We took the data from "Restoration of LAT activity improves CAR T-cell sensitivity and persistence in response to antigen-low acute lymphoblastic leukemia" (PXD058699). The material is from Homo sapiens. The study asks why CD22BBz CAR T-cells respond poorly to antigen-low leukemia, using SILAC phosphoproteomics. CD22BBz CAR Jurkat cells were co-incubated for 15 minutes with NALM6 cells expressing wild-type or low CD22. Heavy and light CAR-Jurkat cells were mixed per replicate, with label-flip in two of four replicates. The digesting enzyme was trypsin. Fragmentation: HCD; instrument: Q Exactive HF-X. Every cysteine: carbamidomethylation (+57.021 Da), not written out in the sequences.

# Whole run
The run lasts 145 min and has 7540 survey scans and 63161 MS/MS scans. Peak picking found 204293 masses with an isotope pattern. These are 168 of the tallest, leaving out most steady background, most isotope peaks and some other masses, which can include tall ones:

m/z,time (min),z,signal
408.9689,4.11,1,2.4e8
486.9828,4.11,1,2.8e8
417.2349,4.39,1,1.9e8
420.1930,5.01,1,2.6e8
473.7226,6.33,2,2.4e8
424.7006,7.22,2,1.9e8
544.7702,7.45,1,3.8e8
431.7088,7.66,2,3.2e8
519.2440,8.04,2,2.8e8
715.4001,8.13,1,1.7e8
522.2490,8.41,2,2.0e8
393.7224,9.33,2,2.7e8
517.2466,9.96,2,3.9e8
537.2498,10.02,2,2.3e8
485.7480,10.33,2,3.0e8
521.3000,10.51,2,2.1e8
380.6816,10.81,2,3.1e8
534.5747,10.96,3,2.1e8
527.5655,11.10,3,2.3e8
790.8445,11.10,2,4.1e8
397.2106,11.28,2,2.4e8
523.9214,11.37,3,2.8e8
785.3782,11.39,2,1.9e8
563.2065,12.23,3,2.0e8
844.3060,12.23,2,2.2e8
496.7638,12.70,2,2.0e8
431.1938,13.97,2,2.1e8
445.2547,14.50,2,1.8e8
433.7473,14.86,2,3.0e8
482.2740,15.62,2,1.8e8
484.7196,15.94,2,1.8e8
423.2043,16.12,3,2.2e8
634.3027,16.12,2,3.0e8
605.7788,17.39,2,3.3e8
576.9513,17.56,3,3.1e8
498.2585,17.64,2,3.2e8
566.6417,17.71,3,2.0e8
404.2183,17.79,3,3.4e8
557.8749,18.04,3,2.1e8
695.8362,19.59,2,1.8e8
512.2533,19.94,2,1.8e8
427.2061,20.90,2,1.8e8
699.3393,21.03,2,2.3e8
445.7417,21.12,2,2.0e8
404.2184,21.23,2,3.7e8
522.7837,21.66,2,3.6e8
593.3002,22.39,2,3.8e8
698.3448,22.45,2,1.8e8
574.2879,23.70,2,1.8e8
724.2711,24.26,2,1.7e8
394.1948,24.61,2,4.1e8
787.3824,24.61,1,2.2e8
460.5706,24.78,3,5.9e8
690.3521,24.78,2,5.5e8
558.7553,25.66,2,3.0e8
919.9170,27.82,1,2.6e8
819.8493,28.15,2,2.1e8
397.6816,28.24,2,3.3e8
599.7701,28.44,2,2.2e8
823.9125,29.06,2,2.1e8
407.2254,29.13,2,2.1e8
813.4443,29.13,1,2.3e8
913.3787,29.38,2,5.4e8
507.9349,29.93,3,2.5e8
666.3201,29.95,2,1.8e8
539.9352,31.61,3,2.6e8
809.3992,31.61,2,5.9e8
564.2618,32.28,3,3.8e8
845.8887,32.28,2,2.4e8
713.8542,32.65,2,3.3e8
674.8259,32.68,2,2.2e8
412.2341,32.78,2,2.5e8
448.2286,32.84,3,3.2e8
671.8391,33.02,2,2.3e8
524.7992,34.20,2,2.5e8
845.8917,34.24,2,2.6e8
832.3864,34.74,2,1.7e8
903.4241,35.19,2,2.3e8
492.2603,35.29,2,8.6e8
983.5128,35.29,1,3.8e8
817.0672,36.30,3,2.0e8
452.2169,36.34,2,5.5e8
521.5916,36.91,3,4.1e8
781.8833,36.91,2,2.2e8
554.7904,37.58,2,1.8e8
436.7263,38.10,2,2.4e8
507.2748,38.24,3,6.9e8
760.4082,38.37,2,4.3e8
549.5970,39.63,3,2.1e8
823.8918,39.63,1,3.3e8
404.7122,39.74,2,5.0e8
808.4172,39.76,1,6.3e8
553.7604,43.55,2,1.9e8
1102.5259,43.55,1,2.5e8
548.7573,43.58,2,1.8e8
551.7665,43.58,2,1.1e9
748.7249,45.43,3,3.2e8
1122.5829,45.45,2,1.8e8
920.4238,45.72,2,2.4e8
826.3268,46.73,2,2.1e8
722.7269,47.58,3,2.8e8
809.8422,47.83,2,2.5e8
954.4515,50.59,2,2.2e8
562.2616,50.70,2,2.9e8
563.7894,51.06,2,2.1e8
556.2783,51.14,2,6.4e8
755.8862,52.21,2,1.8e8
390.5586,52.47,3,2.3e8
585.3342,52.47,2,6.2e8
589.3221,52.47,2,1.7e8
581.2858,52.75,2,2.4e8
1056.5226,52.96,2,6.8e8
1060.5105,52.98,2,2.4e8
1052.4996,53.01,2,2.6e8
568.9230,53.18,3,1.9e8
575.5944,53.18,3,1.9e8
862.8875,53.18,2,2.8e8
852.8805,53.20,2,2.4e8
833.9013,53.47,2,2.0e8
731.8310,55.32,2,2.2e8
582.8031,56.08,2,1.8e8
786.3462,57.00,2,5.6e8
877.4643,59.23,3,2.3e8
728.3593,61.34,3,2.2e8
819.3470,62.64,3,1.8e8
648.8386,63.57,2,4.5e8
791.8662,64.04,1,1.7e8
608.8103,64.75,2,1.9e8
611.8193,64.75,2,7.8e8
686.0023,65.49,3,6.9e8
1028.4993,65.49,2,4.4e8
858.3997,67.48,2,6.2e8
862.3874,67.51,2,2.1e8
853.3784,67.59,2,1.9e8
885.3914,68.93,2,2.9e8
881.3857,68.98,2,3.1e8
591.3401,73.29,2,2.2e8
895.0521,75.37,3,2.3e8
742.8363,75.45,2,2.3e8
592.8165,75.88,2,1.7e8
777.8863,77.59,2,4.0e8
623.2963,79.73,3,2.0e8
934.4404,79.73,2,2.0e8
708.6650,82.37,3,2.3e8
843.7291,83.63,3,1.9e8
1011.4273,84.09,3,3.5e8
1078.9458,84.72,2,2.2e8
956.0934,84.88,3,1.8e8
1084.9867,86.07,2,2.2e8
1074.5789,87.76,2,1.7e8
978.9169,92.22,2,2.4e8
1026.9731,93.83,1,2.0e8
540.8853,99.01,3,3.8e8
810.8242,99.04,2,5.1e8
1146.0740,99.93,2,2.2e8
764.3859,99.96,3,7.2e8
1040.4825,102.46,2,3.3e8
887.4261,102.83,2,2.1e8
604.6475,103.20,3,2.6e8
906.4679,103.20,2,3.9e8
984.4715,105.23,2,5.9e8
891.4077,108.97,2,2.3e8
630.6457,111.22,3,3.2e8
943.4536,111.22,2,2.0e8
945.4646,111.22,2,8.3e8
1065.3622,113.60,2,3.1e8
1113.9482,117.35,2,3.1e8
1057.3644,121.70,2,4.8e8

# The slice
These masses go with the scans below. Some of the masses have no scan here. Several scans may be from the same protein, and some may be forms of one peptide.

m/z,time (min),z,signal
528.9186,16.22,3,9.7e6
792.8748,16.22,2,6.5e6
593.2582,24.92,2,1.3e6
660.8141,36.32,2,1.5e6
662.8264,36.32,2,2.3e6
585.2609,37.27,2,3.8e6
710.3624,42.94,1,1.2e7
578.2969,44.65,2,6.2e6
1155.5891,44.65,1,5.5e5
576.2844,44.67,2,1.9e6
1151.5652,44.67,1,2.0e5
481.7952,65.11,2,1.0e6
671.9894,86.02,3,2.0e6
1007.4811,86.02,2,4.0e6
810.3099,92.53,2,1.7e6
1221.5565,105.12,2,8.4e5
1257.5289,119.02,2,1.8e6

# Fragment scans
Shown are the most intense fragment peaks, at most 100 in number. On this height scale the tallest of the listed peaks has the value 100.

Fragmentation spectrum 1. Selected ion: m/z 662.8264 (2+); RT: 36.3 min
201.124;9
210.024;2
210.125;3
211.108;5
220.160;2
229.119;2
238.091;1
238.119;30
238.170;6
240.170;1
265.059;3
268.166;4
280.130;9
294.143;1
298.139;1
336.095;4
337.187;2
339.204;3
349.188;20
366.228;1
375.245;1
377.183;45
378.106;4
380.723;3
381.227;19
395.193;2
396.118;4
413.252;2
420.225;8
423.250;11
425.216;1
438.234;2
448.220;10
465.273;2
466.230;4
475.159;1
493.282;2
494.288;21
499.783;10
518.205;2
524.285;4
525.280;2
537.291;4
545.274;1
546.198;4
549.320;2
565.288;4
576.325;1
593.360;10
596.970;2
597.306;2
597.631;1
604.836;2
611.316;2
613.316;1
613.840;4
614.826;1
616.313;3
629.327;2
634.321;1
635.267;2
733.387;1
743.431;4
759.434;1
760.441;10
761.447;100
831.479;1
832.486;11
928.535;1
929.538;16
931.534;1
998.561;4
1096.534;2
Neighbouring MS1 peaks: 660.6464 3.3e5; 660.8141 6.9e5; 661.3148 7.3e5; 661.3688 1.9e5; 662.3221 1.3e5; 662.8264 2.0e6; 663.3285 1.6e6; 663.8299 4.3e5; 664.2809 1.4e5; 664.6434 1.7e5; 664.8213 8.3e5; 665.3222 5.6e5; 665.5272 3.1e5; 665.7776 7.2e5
Interpretation: EVS(ph)PAPAVAGQSK(+4) (confidence 0.99)
From: Signal-induced proliferation-associated 1-like protein 3 (SIPA1L3, O60292)
Peak assignments: [(238.170, "y2"), (366.228, "y3"), (423.250, "y4"), (494.288, "y5"), (593.360, "y6"), (761.447, "y8"), (381.227, "y8^2+"), (832.486, "y9"), (929.538, "y10"), (465.273, "y10^2+"), (1096.534, "y11"), (229.119, "b2"), (396.118, "b3"), (220.160, "y2-18"), (576.325, "y6-17"), (743.431, "y8-18"), (998.561, "y11-98"), (499.783, "y11-98^2+"), (549.320, "y12-98^2+"), (211.108, "b2-18"), (298.139, "b3-98"), (378.106, "b3-18"), (395.193, "b4-98"), (475.159, "b4-18"), (466.230, "b5-98"), (546.198, "b5-18"), (634.321, "b7-98"), (733.387, "b8-98"), (201.124, "a2"), (613.840, "p-98^2+"), (265.059, "internal S(ph)P"), (268.166, "internal PAV"), (336.095, "internal S(ph)PA"), (337.187, "internal PAPA"), (339.204, "internal APAV"), (524.285, "internal PAVAGQ")]

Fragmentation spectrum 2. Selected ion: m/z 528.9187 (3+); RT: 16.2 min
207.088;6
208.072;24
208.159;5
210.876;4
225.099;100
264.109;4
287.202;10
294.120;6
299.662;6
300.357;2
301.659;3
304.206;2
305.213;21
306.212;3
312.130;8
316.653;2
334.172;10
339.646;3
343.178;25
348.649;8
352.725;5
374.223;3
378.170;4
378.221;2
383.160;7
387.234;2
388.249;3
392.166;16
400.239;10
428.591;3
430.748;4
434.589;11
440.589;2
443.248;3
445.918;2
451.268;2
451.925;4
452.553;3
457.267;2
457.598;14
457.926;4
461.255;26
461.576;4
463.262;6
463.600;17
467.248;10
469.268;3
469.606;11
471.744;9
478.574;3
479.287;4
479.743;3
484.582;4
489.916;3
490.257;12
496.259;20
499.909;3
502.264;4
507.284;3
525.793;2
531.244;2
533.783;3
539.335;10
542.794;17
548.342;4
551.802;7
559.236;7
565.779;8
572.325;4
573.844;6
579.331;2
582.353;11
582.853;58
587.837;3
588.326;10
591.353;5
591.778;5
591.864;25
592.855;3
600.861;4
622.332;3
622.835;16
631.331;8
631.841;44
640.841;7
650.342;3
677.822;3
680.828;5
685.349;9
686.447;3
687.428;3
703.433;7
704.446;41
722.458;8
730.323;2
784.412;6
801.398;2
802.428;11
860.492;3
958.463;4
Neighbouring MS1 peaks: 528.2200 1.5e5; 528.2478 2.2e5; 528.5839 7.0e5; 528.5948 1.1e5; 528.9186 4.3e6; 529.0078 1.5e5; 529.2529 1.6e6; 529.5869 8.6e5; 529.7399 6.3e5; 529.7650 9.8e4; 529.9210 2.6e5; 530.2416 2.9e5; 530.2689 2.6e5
Interpretation: SHSAGR(+6)T(ph)PGR(+6)T(ph)PGK(+4) (confidence 0.98)
From: Cell division cycle protein 20 homolog (CDC20, Q12834)
Peak assignments: [(208.159, "y2"), (305.213, "y3"), (802.428, "y7"), (680.828, "y12^2+"), (499.909, "y13^3+"), (225.099, "b2"), (312.130, "b3"), (301.659, "b6^2+"), (392.166, "b7^2+"), (287.202, "y3-18"), (388.249, "y4-98"), (704.446, "y7-98"), (784.412, "y7-18"), (352.725, "y7-98^2+"), (588.326, "y11-98^2+"), (631.841, "y12-98^2+"), (207.088, "b2-18"), (294.120, "b3-18"), (685.349, "b7-98"), (343.178, "b7-98^2+"), (591.778, "b11-98^2+"), (496.259, "p-98^3+"), (378.221, "internal SAGR(+6)")]

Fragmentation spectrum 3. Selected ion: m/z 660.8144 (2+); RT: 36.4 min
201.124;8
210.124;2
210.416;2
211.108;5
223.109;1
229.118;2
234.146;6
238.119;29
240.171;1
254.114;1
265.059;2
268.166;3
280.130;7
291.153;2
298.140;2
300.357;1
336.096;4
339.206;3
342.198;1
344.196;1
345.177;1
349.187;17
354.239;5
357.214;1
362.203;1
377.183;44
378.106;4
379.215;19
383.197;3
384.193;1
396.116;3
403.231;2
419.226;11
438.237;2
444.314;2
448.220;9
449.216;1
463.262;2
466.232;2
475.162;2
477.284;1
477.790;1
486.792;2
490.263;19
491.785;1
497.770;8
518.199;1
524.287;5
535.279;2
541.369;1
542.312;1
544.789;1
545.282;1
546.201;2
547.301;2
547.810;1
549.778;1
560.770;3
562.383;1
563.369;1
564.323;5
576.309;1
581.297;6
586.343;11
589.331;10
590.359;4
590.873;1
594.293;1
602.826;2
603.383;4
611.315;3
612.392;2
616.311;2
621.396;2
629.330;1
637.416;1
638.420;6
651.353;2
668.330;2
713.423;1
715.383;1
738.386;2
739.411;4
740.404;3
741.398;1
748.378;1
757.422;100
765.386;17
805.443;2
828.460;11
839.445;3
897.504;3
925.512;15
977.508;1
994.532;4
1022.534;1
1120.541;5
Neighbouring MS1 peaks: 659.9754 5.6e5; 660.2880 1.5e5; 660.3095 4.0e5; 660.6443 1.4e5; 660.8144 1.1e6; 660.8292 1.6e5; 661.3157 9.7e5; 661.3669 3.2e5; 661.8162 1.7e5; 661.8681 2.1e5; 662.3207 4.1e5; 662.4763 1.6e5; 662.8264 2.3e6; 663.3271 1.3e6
Against scan 1, the neutral mass is about 4.02 Da lighter. Shared peaks include that scan's b2 and b3. Shifted by that mass: that scan's y2 to 234.146, y3 to 362.203, y4 to 419.226, y5 to 490.263, y6 to 589.331.
Interpretation: EVS(ph)PAPAVAGQSK (confidence 0.99)
From: Signal-induced proliferation-associated 1-like protein 3 (SIPA1L3, O60292)
Peak assignments: [(234.146, "y2"), (362.203, "y3"), (419.226, "y4"), (490.263, "y5"), (589.331, "y6"), (757.422, "y8"), (379.215, "y8^2+"), (828.460, "y9"), (925.512, "y10"), (463.262, "y10^2+"), (229.118, "b2"), (396.116, "b3"), (344.196, "y3-18"), (345.177, "y3-17"), (739.411, "y8-18"), (994.532, "y11-98"), (497.770, "y11-98^2+"), (547.301, "y12-98^2+"), (211.108, "b2-18"), (298.140, "b3-98"), (378.106, "b3-18"), (475.162, "b4-18"), (466.232, "b5-98"), (546.201, "b5-18"), (201.124, "a2"), (265.059, "internal S(ph)P"), (268.166, "internal PAV"), (336.096, "internal S(ph)PA"), (339.206, "internal APAV"), (524.287, "internal PAVAGQ")]

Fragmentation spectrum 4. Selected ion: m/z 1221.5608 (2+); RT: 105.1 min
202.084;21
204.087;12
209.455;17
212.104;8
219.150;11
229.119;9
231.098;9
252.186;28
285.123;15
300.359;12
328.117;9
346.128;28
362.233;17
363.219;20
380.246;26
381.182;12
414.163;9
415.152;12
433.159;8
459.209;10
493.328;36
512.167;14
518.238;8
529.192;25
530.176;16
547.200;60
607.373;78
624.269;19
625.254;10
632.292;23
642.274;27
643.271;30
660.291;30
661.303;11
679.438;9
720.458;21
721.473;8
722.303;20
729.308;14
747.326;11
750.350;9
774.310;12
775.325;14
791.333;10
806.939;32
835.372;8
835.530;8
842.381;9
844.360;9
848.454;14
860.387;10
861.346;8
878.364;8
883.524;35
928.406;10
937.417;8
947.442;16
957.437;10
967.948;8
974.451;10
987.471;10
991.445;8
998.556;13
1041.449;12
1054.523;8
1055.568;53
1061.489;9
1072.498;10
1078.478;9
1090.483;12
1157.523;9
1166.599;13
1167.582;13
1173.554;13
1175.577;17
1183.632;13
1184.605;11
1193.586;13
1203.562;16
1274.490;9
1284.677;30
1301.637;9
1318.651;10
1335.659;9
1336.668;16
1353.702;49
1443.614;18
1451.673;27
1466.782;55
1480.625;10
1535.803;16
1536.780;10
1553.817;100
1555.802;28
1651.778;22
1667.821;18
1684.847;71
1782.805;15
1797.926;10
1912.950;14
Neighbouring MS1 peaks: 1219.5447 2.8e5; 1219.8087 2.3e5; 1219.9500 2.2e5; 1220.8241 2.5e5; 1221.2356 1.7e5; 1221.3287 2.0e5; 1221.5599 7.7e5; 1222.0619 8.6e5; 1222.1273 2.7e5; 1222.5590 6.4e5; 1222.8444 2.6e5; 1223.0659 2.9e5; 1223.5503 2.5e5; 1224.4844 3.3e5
Interpretation: NSTEDIMSLS(ph)TQGDYINLQTK(+4) (confidence 0.90); NSTEDIMSLST(ph)QGDYINLQTK(+4) (confidence 0.10)
From: Ras-related protein Rab-7L1 (RAB29, O14966)
Peak assignments, assuming the first: [(252.186, "y2"), (380.246, "y3"), (493.328, "y4"), (607.373, "y5"), (720.458, "y6"), (883.524, "y7"), (998.556, "y8"), (1055.568, "y9"), (1183.632, "y10"), (1284.677, "y11"), (1451.673, "y12"), (1651.778, "y14"), (1782.805, "y15"), (202.084, "b2"), (547.200, "b5"), (660.291, "b6"), (791.333, "b7"), (878.364, "b8"), (991.445, "b9"), (362.233, "y3-18"), (363.219, "y3-17"), (1166.599, "y10-17"), (1353.702, "y12-98"), (1466.782, "y13-98"), (1553.817, "y14-98"), (1684.847, "y15-98"), (1797.926, "y16-98"), (1912.950, "y17-98"), (1061.489, "y18-18^2+"), (285.123, "b3-18"), (414.163, "b4-18"), (415.152, "b4-17"), (529.192, "b5-18"), (530.176, "b5-17"), (642.274, "b6-18"), (774.310, "b7-17"), (861.346, "b8-17"), (632.292, "a6"), (229.119, "internal DI"), (231.098, "internal TE"), (328.117, "internal TED-18"), (346.128, "internal TED"), (433.159, "internal STED"), (459.209, "internal TEDI")]

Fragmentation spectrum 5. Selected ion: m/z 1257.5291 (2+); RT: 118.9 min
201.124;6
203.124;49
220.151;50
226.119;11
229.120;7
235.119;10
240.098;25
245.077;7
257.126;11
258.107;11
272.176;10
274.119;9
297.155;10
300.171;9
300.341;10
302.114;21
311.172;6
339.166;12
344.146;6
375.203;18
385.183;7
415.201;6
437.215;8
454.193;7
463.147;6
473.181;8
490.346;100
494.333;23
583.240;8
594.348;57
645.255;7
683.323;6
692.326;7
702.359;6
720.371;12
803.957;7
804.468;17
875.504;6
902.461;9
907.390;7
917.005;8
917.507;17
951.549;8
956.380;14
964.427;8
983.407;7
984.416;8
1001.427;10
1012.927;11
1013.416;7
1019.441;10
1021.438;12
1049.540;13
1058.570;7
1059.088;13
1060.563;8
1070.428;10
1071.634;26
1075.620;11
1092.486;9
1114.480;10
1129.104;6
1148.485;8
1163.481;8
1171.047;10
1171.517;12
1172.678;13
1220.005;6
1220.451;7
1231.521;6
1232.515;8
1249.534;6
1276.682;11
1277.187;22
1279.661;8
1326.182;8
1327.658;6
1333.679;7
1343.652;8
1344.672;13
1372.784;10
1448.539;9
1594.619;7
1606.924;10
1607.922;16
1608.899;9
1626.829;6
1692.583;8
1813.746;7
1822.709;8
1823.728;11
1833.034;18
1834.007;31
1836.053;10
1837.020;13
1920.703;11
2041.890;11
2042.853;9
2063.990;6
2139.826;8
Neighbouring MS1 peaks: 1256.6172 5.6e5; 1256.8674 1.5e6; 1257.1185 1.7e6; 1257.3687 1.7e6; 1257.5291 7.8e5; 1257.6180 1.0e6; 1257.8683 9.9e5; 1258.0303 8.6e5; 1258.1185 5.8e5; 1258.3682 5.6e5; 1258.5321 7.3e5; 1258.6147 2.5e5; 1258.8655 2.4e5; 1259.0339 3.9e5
Interpretation: GR(+6)PPPT(ph)PLFGDDDDDDDIDWLG (confidence 0.90)
From: FK506-binding protein 15 (FKBP15, Q5T1M5)
Peak assignments: [(375.203, "y3"), (1822.709, "y16"), (220.151, "b2"), (692.326, "b6"), (902.461, "b8"), (1049.540, "b9"), (956.380, "b17^2+"), (1012.927, "b18^2+"), (2139.826, "b19"), (1070.428, "b19^2+"), (1163.481, "b20^2+"), (1220.005, "b21^2+"), (203.124, "b2-17"), (300.171, "b3-17"), (594.348, "b6-98"), (804.468, "b8-98"), (951.549, "b9-98"), (1813.746, "b17-98"), (907.390, "b17-98^2+"), (2041.890, "b19-98"), (1021.438, "b19-98^2+"), (1114.480, "b20-98^2+"), (344.146, "internal DDI"), (415.201, "internal IDW"), (473.181, "internal PPPT(ph)")]

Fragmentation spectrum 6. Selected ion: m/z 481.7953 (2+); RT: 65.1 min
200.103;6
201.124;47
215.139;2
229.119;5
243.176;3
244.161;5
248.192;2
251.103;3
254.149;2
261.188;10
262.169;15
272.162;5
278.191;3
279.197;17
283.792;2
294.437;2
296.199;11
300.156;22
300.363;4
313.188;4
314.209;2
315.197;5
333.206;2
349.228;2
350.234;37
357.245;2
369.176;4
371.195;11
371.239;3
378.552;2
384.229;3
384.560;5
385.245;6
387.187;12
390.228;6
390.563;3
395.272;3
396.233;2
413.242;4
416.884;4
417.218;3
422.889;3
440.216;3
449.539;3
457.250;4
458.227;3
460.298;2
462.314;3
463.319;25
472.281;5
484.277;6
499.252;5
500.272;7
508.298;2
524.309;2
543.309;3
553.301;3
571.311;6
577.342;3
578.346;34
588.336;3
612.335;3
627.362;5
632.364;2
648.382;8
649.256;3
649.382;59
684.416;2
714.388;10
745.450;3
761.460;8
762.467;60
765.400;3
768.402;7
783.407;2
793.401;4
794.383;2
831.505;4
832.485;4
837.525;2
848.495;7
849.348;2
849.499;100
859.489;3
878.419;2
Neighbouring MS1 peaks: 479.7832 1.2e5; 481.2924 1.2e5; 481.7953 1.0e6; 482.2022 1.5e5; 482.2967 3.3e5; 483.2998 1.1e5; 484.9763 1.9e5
Interpretation: ISLADIAQK(+4) (confidence 0.99)
From: 26S proteasome non-ATPase regulatory subunit 3 (PSMD3, O43242)
Peak assignments: [(279.197, "y2"), (350.234, "y3"), (463.319, "y4"), (578.346, "y5"), (649.382, "y6"), (762.467, "y7"), (849.499, "y8"), (201.124, "b2"), (314.209, "b3"), (385.245, "b4"), (500.272, "b5"), (261.188, "y2-18"), (262.169, "y2-17"), (333.206, "y3-17"), (296.199, "b3-18"), (200.103, "internal AQ"), (229.119, "internal DI"), (254.149, "internal SLA-18"), (272.162, "internal SLA"), (300.156, "internal LAD"), (313.188, "internal IAQ"), (371.195, "internal ADIA"), (387.187, "internal SLAD"), (413.242, "internal LADI")]

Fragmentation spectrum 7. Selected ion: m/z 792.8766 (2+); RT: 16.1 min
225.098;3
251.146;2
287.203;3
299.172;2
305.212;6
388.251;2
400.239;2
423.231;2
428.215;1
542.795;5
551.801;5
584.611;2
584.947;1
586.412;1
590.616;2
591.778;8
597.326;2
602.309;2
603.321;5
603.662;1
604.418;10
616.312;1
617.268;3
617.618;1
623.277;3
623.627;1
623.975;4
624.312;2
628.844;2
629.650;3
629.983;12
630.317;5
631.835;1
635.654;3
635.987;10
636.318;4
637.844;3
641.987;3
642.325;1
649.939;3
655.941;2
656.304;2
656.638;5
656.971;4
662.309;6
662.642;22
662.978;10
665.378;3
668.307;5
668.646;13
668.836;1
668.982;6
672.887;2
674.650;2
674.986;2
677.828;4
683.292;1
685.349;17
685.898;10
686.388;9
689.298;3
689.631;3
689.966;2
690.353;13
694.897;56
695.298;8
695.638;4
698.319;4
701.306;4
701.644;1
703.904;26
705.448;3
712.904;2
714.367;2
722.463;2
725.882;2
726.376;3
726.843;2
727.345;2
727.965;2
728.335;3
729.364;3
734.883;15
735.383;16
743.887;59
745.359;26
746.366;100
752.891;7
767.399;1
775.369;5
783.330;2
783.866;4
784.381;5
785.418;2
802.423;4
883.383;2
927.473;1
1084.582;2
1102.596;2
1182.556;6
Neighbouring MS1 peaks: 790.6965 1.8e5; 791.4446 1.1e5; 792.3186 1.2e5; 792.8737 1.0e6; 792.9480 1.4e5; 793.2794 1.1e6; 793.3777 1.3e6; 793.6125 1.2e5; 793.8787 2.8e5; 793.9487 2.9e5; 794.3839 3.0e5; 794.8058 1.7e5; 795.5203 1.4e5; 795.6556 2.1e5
Same neutral mass as scan 2, at another charge and at about the same time. Shared peaks include scan 2's b2, y3 and y7.
Interpretation: SHSAGR(+6)T(ph)PGR(+6)T(ph)PGK(+4) (confidence 0.65); SHS(ph)AGR(+6)TPGR(+6)T(ph)PGK(+4) (confidence 0.10); another sequence or form (confidence 0.25)
From: Cell division cycle protein 20 homolog (CDC20, Q12834), if the peptide is right
Peak assignments, assuming the first: [(305.212, "y3"), (802.423, "y7"), (225.098, "b2"), (602.309, "b6"), (783.330, "b7"), (689.298, "b12^2+"), (287.203, "y3-18"), (388.251, "y4-98"), (631.835, "y12-98^2+"), (685.349, "b7-98"), (1182.556, "b11-98"), (591.778, "b11-98^2+"), (743.887, "p-98^2+"), (783.866, "p-18^2+")]

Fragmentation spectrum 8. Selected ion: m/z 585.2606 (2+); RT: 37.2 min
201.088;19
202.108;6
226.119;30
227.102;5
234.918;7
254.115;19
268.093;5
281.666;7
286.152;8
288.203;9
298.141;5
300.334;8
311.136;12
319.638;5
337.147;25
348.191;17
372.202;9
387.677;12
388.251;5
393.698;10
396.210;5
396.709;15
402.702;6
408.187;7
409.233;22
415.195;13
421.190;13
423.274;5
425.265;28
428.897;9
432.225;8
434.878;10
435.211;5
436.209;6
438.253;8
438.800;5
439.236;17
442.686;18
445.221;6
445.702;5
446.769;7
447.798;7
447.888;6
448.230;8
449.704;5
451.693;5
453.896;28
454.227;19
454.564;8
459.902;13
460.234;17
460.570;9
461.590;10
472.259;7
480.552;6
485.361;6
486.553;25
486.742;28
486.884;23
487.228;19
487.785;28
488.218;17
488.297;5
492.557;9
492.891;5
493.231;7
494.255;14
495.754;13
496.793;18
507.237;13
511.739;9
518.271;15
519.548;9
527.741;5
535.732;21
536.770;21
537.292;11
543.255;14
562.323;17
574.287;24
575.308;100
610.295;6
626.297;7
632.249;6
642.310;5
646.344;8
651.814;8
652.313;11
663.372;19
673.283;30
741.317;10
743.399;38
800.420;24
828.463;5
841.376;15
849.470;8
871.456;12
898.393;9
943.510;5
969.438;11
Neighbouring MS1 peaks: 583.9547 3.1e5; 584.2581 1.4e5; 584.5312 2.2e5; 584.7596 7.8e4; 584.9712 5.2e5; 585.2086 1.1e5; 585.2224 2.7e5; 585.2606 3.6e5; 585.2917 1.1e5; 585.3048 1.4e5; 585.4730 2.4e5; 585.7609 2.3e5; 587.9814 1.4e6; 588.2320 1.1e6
Interpretation: EAAGPAPS(ph)PMR(+6) (confidence 0.99)
From: Cell division cycle protein 20 homolog (CDC20, Q12834)
Peak assignments: [(409.233, "y3"), (673.283, "y5"), (337.147, "y5^2+"), (841.376, "y7"), (421.190, "y7^2+"), (898.393, "y8"), (449.704, "y8^2+"), (969.438, "y9"), (201.088, "b2"), (575.308, "y5-98"), (646.344, "y6-98"), (743.399, "y7-98"), (372.202, "y7-98^2+"), (800.420, "y8-98"), (871.456, "y9-98"), (511.739, "y10-18^2+"), (254.115, "b3-18"), (311.136, "b4-18"), (408.187, "b5-18"), (226.119, "internal AGP")]

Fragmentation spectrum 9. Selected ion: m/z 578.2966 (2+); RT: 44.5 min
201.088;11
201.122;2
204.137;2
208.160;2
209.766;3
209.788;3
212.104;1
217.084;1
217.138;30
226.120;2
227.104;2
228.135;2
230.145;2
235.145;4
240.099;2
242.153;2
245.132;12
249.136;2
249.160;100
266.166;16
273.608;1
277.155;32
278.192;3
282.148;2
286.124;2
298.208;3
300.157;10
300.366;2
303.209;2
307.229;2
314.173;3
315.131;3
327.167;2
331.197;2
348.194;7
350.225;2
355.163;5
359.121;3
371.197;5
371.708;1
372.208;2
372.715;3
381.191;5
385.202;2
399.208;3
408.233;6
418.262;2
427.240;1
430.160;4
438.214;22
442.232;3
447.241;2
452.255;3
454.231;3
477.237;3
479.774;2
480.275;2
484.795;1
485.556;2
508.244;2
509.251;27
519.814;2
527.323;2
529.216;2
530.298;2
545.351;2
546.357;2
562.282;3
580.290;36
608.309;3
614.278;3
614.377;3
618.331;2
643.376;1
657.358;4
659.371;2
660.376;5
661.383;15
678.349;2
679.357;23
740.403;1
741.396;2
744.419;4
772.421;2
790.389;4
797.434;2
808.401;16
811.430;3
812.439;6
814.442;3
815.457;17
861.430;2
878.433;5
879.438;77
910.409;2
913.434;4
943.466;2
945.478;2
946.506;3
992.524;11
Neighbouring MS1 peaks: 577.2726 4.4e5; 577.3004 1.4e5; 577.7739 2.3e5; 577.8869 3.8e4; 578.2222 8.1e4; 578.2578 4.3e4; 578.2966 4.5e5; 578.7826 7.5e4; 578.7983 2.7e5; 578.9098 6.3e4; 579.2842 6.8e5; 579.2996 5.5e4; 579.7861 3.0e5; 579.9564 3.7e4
Interpretation: YLAEVAAGDDK(+4) (confidence 0.99)
From: 14-3-3 protein zeta/delta (YWHAZ, P63104)
Peak assignments: [(266.166, "y2"), (381.191, "y3"), (438.214, "y4"), (509.251, "y5"), (580.290, "y6"), (679.357, "y7"), (808.401, "y8"), (879.438, "y9"), (992.524, "y10"), (277.155, "b2"), (348.194, "b3"), (477.237, "b4"), (249.136, "y2-17"), (562.282, "y6-18"), (790.389, "y8-18"), (861.430, "y9-18"), (249.160, "a2"), (201.088, "internal AE"), (242.153, "internal VAA"), (300.157, "internal AEV"), (314.173, "internal LAE"), (315.131, "internal AAGD"), (359.121, "internal AGDD"), (371.197, "internal AEVA")]

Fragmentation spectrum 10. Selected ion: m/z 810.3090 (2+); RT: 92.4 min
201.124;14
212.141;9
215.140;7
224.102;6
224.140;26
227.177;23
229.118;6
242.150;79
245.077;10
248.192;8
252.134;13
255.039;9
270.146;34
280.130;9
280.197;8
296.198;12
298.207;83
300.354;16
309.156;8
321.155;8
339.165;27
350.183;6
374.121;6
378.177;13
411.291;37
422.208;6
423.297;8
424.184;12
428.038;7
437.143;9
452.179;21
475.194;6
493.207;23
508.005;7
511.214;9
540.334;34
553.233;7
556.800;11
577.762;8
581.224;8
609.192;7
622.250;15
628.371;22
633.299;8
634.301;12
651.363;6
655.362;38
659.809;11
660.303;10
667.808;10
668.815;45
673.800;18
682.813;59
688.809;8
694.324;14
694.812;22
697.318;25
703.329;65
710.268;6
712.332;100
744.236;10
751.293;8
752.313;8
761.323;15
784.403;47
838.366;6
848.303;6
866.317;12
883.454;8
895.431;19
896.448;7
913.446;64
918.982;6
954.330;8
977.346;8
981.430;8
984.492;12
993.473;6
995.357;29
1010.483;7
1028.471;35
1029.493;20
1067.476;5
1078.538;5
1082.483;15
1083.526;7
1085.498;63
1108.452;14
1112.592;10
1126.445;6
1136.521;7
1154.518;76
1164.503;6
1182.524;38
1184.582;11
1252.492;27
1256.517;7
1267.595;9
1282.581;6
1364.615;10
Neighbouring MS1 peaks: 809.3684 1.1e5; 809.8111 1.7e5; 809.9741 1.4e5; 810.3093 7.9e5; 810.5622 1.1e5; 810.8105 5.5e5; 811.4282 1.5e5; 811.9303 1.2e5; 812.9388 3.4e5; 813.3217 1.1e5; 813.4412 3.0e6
Interpretation: S(ph)SLS(ph)GDEEDELFK(+4) (confidence 0.70); SS(ph)LS(ph)GDEEDELFK(+4) (confidence 0.30)
From: FK506-binding protein 15 (FKBP15, Q5T1M5)
Peak assignments, assuming the first: [(298.207, "y2"), (411.291, "y3"), (540.334, "y4"), (655.362, "y5"), (784.403, "y6"), (913.446, "y7"), (1028.471, "y8"), (1085.498, "y9"), (1252.492, "y10"), (255.039, "b2"), (280.197, "y2-18"), (895.431, "y7-18"), (1067.476, "y9-18"), (1154.518, "y10-98"), (577.762, "y10-98^2+"), (1267.595, "y11-98"), (634.301, "y11-98^2+"), (270.146, "b3-98"), (437.143, "b4-98"), (609.192, "b6-98"), (761.323, "p-98^2+"), (374.121, "internal DEE")]

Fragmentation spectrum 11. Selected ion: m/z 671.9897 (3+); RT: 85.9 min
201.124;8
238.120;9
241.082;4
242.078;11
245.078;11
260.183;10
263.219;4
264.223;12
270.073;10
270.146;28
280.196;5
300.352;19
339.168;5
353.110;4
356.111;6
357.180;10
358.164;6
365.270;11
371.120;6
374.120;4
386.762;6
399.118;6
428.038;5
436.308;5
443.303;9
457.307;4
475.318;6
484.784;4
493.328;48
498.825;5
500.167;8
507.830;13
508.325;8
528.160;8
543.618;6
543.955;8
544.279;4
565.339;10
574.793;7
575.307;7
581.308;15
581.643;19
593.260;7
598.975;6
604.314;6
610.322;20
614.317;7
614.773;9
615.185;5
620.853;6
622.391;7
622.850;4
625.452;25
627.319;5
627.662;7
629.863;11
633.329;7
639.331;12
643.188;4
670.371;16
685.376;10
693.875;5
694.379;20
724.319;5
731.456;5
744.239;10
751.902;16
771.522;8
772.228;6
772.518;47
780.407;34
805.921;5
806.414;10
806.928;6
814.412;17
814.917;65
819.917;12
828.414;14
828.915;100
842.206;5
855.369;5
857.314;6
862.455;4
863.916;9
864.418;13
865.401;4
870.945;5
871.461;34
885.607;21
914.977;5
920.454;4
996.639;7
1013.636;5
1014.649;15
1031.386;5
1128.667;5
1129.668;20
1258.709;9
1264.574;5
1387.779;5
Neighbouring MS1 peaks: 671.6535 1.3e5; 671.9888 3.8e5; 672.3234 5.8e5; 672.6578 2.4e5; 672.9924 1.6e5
Interpretation: SSLS(ph)GDEEDELFK(+4)GATLK(+4) (confidence 0.99)
From: FK506-binding protein 15 (FKBP15, Q5T1M5)
Peak assignments: [(264.223, "y2"), (365.270, "y3"), (436.308, "y4"), (493.328, "y5"), (625.452, "y6"), (772.518, "y7"), (386.762, "y7^2+"), (885.607, "y8"), (443.303, "y8^2+"), (1014.649, "y9"), (507.830, "y9^2+"), (1129.668, "y10"), (565.339, "y10^2+"), (1258.709, "y11"), (629.863, "y11^2+"), (1387.779, "y12"), (694.379, "y12^2+"), (751.902, "y13^2+"), (780.407, "y14^2+"), (863.916, "y15^2+"), (920.454, "y16^2+"), (475.318, "y5-18"), (996.639, "y9-18"), (498.825, "y9-18^2+"), (620.853, "y11-18^2+"), (685.376, "y12-18^2+"), (814.917, "y15-98^2+"), (871.461, "y16-98^2+"), (914.977, "y17-98^2+"), (270.146, "b3-18"), (357.180, "b4-98"), (1031.386, "b10-98"), (639.331, "p-98^3+"), (201.124, "internal SL"), (245.078, "internal DE"), (280.196, "internal FK(+4)"), (356.111, "internal DEE-18"), (358.164, "internal DEL"), (374.120, "internal DEE"), (864.418, "y15^2+ 13C")]

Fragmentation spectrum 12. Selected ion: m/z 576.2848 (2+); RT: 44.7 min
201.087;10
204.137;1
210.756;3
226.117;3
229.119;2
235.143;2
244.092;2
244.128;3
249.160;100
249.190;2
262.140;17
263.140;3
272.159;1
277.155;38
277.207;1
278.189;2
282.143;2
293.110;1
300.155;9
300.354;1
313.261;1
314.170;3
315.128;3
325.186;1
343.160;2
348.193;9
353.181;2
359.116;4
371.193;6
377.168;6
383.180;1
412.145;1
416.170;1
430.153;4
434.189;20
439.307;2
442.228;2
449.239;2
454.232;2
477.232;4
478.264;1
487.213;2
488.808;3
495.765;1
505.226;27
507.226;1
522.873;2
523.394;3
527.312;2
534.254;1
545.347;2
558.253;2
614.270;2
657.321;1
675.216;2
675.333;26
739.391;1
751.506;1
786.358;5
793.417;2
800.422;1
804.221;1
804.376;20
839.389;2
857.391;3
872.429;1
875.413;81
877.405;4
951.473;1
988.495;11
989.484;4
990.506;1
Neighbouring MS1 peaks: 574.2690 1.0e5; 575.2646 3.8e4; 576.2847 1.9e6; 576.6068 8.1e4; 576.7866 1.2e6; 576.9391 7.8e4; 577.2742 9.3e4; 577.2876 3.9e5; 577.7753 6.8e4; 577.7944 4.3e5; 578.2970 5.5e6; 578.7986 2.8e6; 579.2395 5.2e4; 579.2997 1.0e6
Compared with scan 9, the neutral mass is about 4.02 Da lighter. Shared peaks include that scan's b2, b3 and b4. Moved by the same mass: that scan's y2 to 262.140, y3 to 377.168, y4 to 434.189, y5 to 505.226, y7 to 675.333.
Interpretation: YLAEVAAGDDK (confidence 0.99)
From: 14-3-3 protein zeta/delta (YWHAZ, P63104)
Peak assignments: [(262.140, "y2"), (377.168, "y3"), (434.189, "y4"), (505.226, "y5"), (675.333, "y7"), (804.376, "y8"), (875.413, "y9"), (988.495, "y10"), (277.155, "b2"), (348.193, "b3"), (477.232, "b4"), (244.128, "y2-18"), (487.213, "y5-18"), (558.253, "y6-18"), (657.321, "y7-18"), (786.358, "y8-18"), (249.160, "a2"), (449.239, "a4"), (201.087, "internal AE"), (229.119, "internal EV"), (244.092, "internal AGD"), (282.143, "internal AEV-18"), (300.155, "internal AEV"), (314.170, "internal LAE"), (315.128, "internal AAGD"), (371.193, "internal AEVA")]

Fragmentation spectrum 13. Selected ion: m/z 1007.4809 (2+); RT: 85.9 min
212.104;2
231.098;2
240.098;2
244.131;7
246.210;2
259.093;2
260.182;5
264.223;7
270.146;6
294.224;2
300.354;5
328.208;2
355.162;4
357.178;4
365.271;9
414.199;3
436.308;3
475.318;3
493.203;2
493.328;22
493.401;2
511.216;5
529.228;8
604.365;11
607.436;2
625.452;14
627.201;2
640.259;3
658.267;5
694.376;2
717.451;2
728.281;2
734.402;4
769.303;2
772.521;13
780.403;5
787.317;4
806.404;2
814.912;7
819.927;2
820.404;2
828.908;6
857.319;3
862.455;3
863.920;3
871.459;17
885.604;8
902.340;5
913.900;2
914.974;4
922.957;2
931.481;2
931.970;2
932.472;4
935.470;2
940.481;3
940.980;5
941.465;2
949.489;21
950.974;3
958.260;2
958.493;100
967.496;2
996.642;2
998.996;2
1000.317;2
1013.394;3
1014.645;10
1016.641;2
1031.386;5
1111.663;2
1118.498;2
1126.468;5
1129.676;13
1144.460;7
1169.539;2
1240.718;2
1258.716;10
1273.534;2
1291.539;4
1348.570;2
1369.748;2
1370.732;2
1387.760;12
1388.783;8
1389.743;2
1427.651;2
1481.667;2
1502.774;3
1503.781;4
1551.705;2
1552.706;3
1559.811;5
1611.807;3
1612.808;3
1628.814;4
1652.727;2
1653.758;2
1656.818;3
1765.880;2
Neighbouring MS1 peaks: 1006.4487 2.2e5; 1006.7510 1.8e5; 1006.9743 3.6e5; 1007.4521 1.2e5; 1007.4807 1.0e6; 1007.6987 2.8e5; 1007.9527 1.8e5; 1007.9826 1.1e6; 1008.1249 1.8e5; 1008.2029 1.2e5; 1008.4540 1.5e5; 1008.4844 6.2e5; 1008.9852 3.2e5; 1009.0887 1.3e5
The same neutral mass as scan 11, in a different charge state and at about the same time. Recurring here: scan 11's y7, y8, y9, y10, y11, y12, y12^2+ and y14^2+.
Interpretation: SSLS(ph)GDEEDELFK(+4)GATLK(+4) (confidence 0.99)
From: FK506-binding protein 15 (FKBP15, Q5T1M5)
Peak assignments: [(264.223, "y2"), (365.271, "y3"), (436.308, "y4"), (493.328, "y5"), (625.452, "y6"), (772.521, "y7"), (885.604, "y8"), (1014.645, "y9"), (1129.676, "y10"), (1258.716, "y11"), (1387.760, "y12"), (694.376, "y12^2+"), (1502.774, "y13"), (1559.811, "y14"), (780.403, "y14^2+"), (627.201, "b6"), (1000.317, "b9"), (246.210, "y2-18"), (475.318, "y5-18"), (607.436, "y6-18"), (996.642, "y9-18"), (1111.663, "y10-18"), (1240.718, "y11-18"), (1369.748, "y12-18"), (1370.732, "y12-17"), (1628.814, "y15-98"), (814.912, "y15-98^2+"), (871.459, "y16-98^2+"), (914.974, "y17-98^2+"), (270.146, "b3-18"), (357.178, "b4-98"), (414.199, "b5-98"), (529.228, "b6-98"), (658.267, "b7-98"), (787.317, "b8-98"), (902.340, "b9-98"), (1031.386, "b10-98"), (1144.460, "b11-98"), (1291.539, "b12-98"), (1551.705, "b15-98"), (958.493, "p-98^2+"), (231.098, "internal EE-28"), (259.093, "internal EE"), (1503.781, "y13 13C"), (1552.706, "b15-98 13C")]

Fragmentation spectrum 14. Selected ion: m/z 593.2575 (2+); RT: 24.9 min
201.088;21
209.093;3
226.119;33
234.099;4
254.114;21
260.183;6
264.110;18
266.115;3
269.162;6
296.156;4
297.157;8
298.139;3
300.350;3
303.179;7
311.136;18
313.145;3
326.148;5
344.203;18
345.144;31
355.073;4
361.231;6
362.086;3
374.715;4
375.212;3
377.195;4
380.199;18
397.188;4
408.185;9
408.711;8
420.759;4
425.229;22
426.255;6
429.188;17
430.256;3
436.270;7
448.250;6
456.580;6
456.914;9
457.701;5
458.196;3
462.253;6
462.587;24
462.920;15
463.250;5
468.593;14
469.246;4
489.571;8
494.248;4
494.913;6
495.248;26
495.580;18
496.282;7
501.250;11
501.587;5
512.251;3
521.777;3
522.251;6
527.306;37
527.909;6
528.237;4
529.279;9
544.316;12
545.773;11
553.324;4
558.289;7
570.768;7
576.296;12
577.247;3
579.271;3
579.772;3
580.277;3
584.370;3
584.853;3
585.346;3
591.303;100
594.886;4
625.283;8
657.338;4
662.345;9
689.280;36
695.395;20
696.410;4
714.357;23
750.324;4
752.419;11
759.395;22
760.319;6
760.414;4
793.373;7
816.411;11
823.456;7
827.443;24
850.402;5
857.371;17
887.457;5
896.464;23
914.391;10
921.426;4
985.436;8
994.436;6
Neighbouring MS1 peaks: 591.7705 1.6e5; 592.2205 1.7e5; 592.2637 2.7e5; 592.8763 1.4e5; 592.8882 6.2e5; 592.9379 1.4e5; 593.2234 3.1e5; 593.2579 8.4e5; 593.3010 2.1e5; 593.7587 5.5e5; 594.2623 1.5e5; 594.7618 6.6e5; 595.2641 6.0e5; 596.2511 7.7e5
Against scan 8, this peptide measures about 15.99 Da heavier. Shared peaks include that scan's b2. Shifted by that mass, divided by the ion's charge: scan 8's y3 to 425.229, y5 to 689.280, y5^2+ to 345.144, y7 to 857.371, y7^2+ to 429.188.
Interpretation: EAAGPAPS(ph)PM(ox)R(+6) (confidence 0.99)
From: Cell division cycle protein 20 homolog (CDC20, Q12834)
Peak assignments: [(425.229, "y3"), (689.280, "y5"), (345.144, "y5^2+"), (760.319, "y6"), (857.371, "y7"), (429.188, "y7^2+"), (914.391, "y8"), (457.701, "y8^2+"), (985.436, "y9"), (201.088, "b2"), (361.231, "y3-64"), (494.248, "y4-98"), (591.303, "y5-98"), (625.283, "y5-64"), (296.156, "y5-98^2+"), (313.145, "y5-64^2+"), (662.345, "y6-98"), (759.395, "y7-98"), (793.373, "y7-64"), (380.199, "y7-98^2+"), (397.188, "y7-64^2+"), (816.411, "y8-98"), (408.711, "y8-98^2+"), (887.457, "y9-98"), (921.426, "y9-64"), (254.114, "b3-18"), (311.136, "b4-18"), (408.185, "b5-18"), (226.119, "internal AGP"), (297.157, "internal AAGP")]

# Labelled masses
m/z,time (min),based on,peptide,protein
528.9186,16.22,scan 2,SHSAGR(+6)T(ph)PGR(+6)T(ph)PGK(+4),CDC20
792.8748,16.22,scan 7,SHSAGR(+6)T(ph)PGR(+6)T(ph)PGK(+4) (uncertain),"CDC20, if the peptide is right"
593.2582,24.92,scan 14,EAAGPAPS(ph)PM(ox)R(+6),CDC20
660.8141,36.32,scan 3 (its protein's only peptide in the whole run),EVS(ph)PAPAVAGQSK,SIPA1L3 (rests on one peptide)
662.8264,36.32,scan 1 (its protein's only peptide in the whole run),EVS(ph)PAPAVAGQSK(+4),SIPA1L3 (rests on one peptide)
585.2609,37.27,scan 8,EAAGPAPS(ph)PMR(+6),CDC20
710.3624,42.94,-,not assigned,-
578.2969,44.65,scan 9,YLAEVAAGDDK(+4),YWHAZ
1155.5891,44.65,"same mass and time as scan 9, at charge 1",YLAEVAAGDDK(+4),YWHAZ
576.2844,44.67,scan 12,YLAEVAAGDDK,YWHAZ
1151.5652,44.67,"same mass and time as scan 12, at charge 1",YLAEVAAGDDK,YWHAZ
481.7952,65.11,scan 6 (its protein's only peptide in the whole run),ISLADIAQK(+4),PSMD3 (rests on one peptide)
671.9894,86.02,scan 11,SSLS(ph)GDEEDELFK(+4)GATLK(+4),FKBP15
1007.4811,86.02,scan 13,SSLS(ph)GDEEDELFK(+4)GATLK(+4),FKBP15
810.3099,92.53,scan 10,S(ph)SLS(ph)GDEEDELFK(+4) (site uncertain),FKBP15
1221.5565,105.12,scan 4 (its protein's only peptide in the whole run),NSTEDIMSLS(ph)TQGDYINLQTK(+4) (site uncertain),RAB29 (rests on one peptide)
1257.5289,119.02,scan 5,GR(+6)PPPT(ph)PLFGDDDDDDDIDWLG,FKBP15

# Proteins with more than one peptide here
- Scans 2, 8 and 14: 2 peptides of Cell division cycle protein 20 homolog (CDC20, Q12834). These scans cover residues 34-44 and 49-62 of its 499 residues. Scan 7 may belong here too.
- Scans 5, 10, 11 and 13: 3 peptides of FK506-binding protein 15 (FKBP15, Q5T1M5). These scans cover residues 1161-1178 and 1198-1219 of its 1219 residues.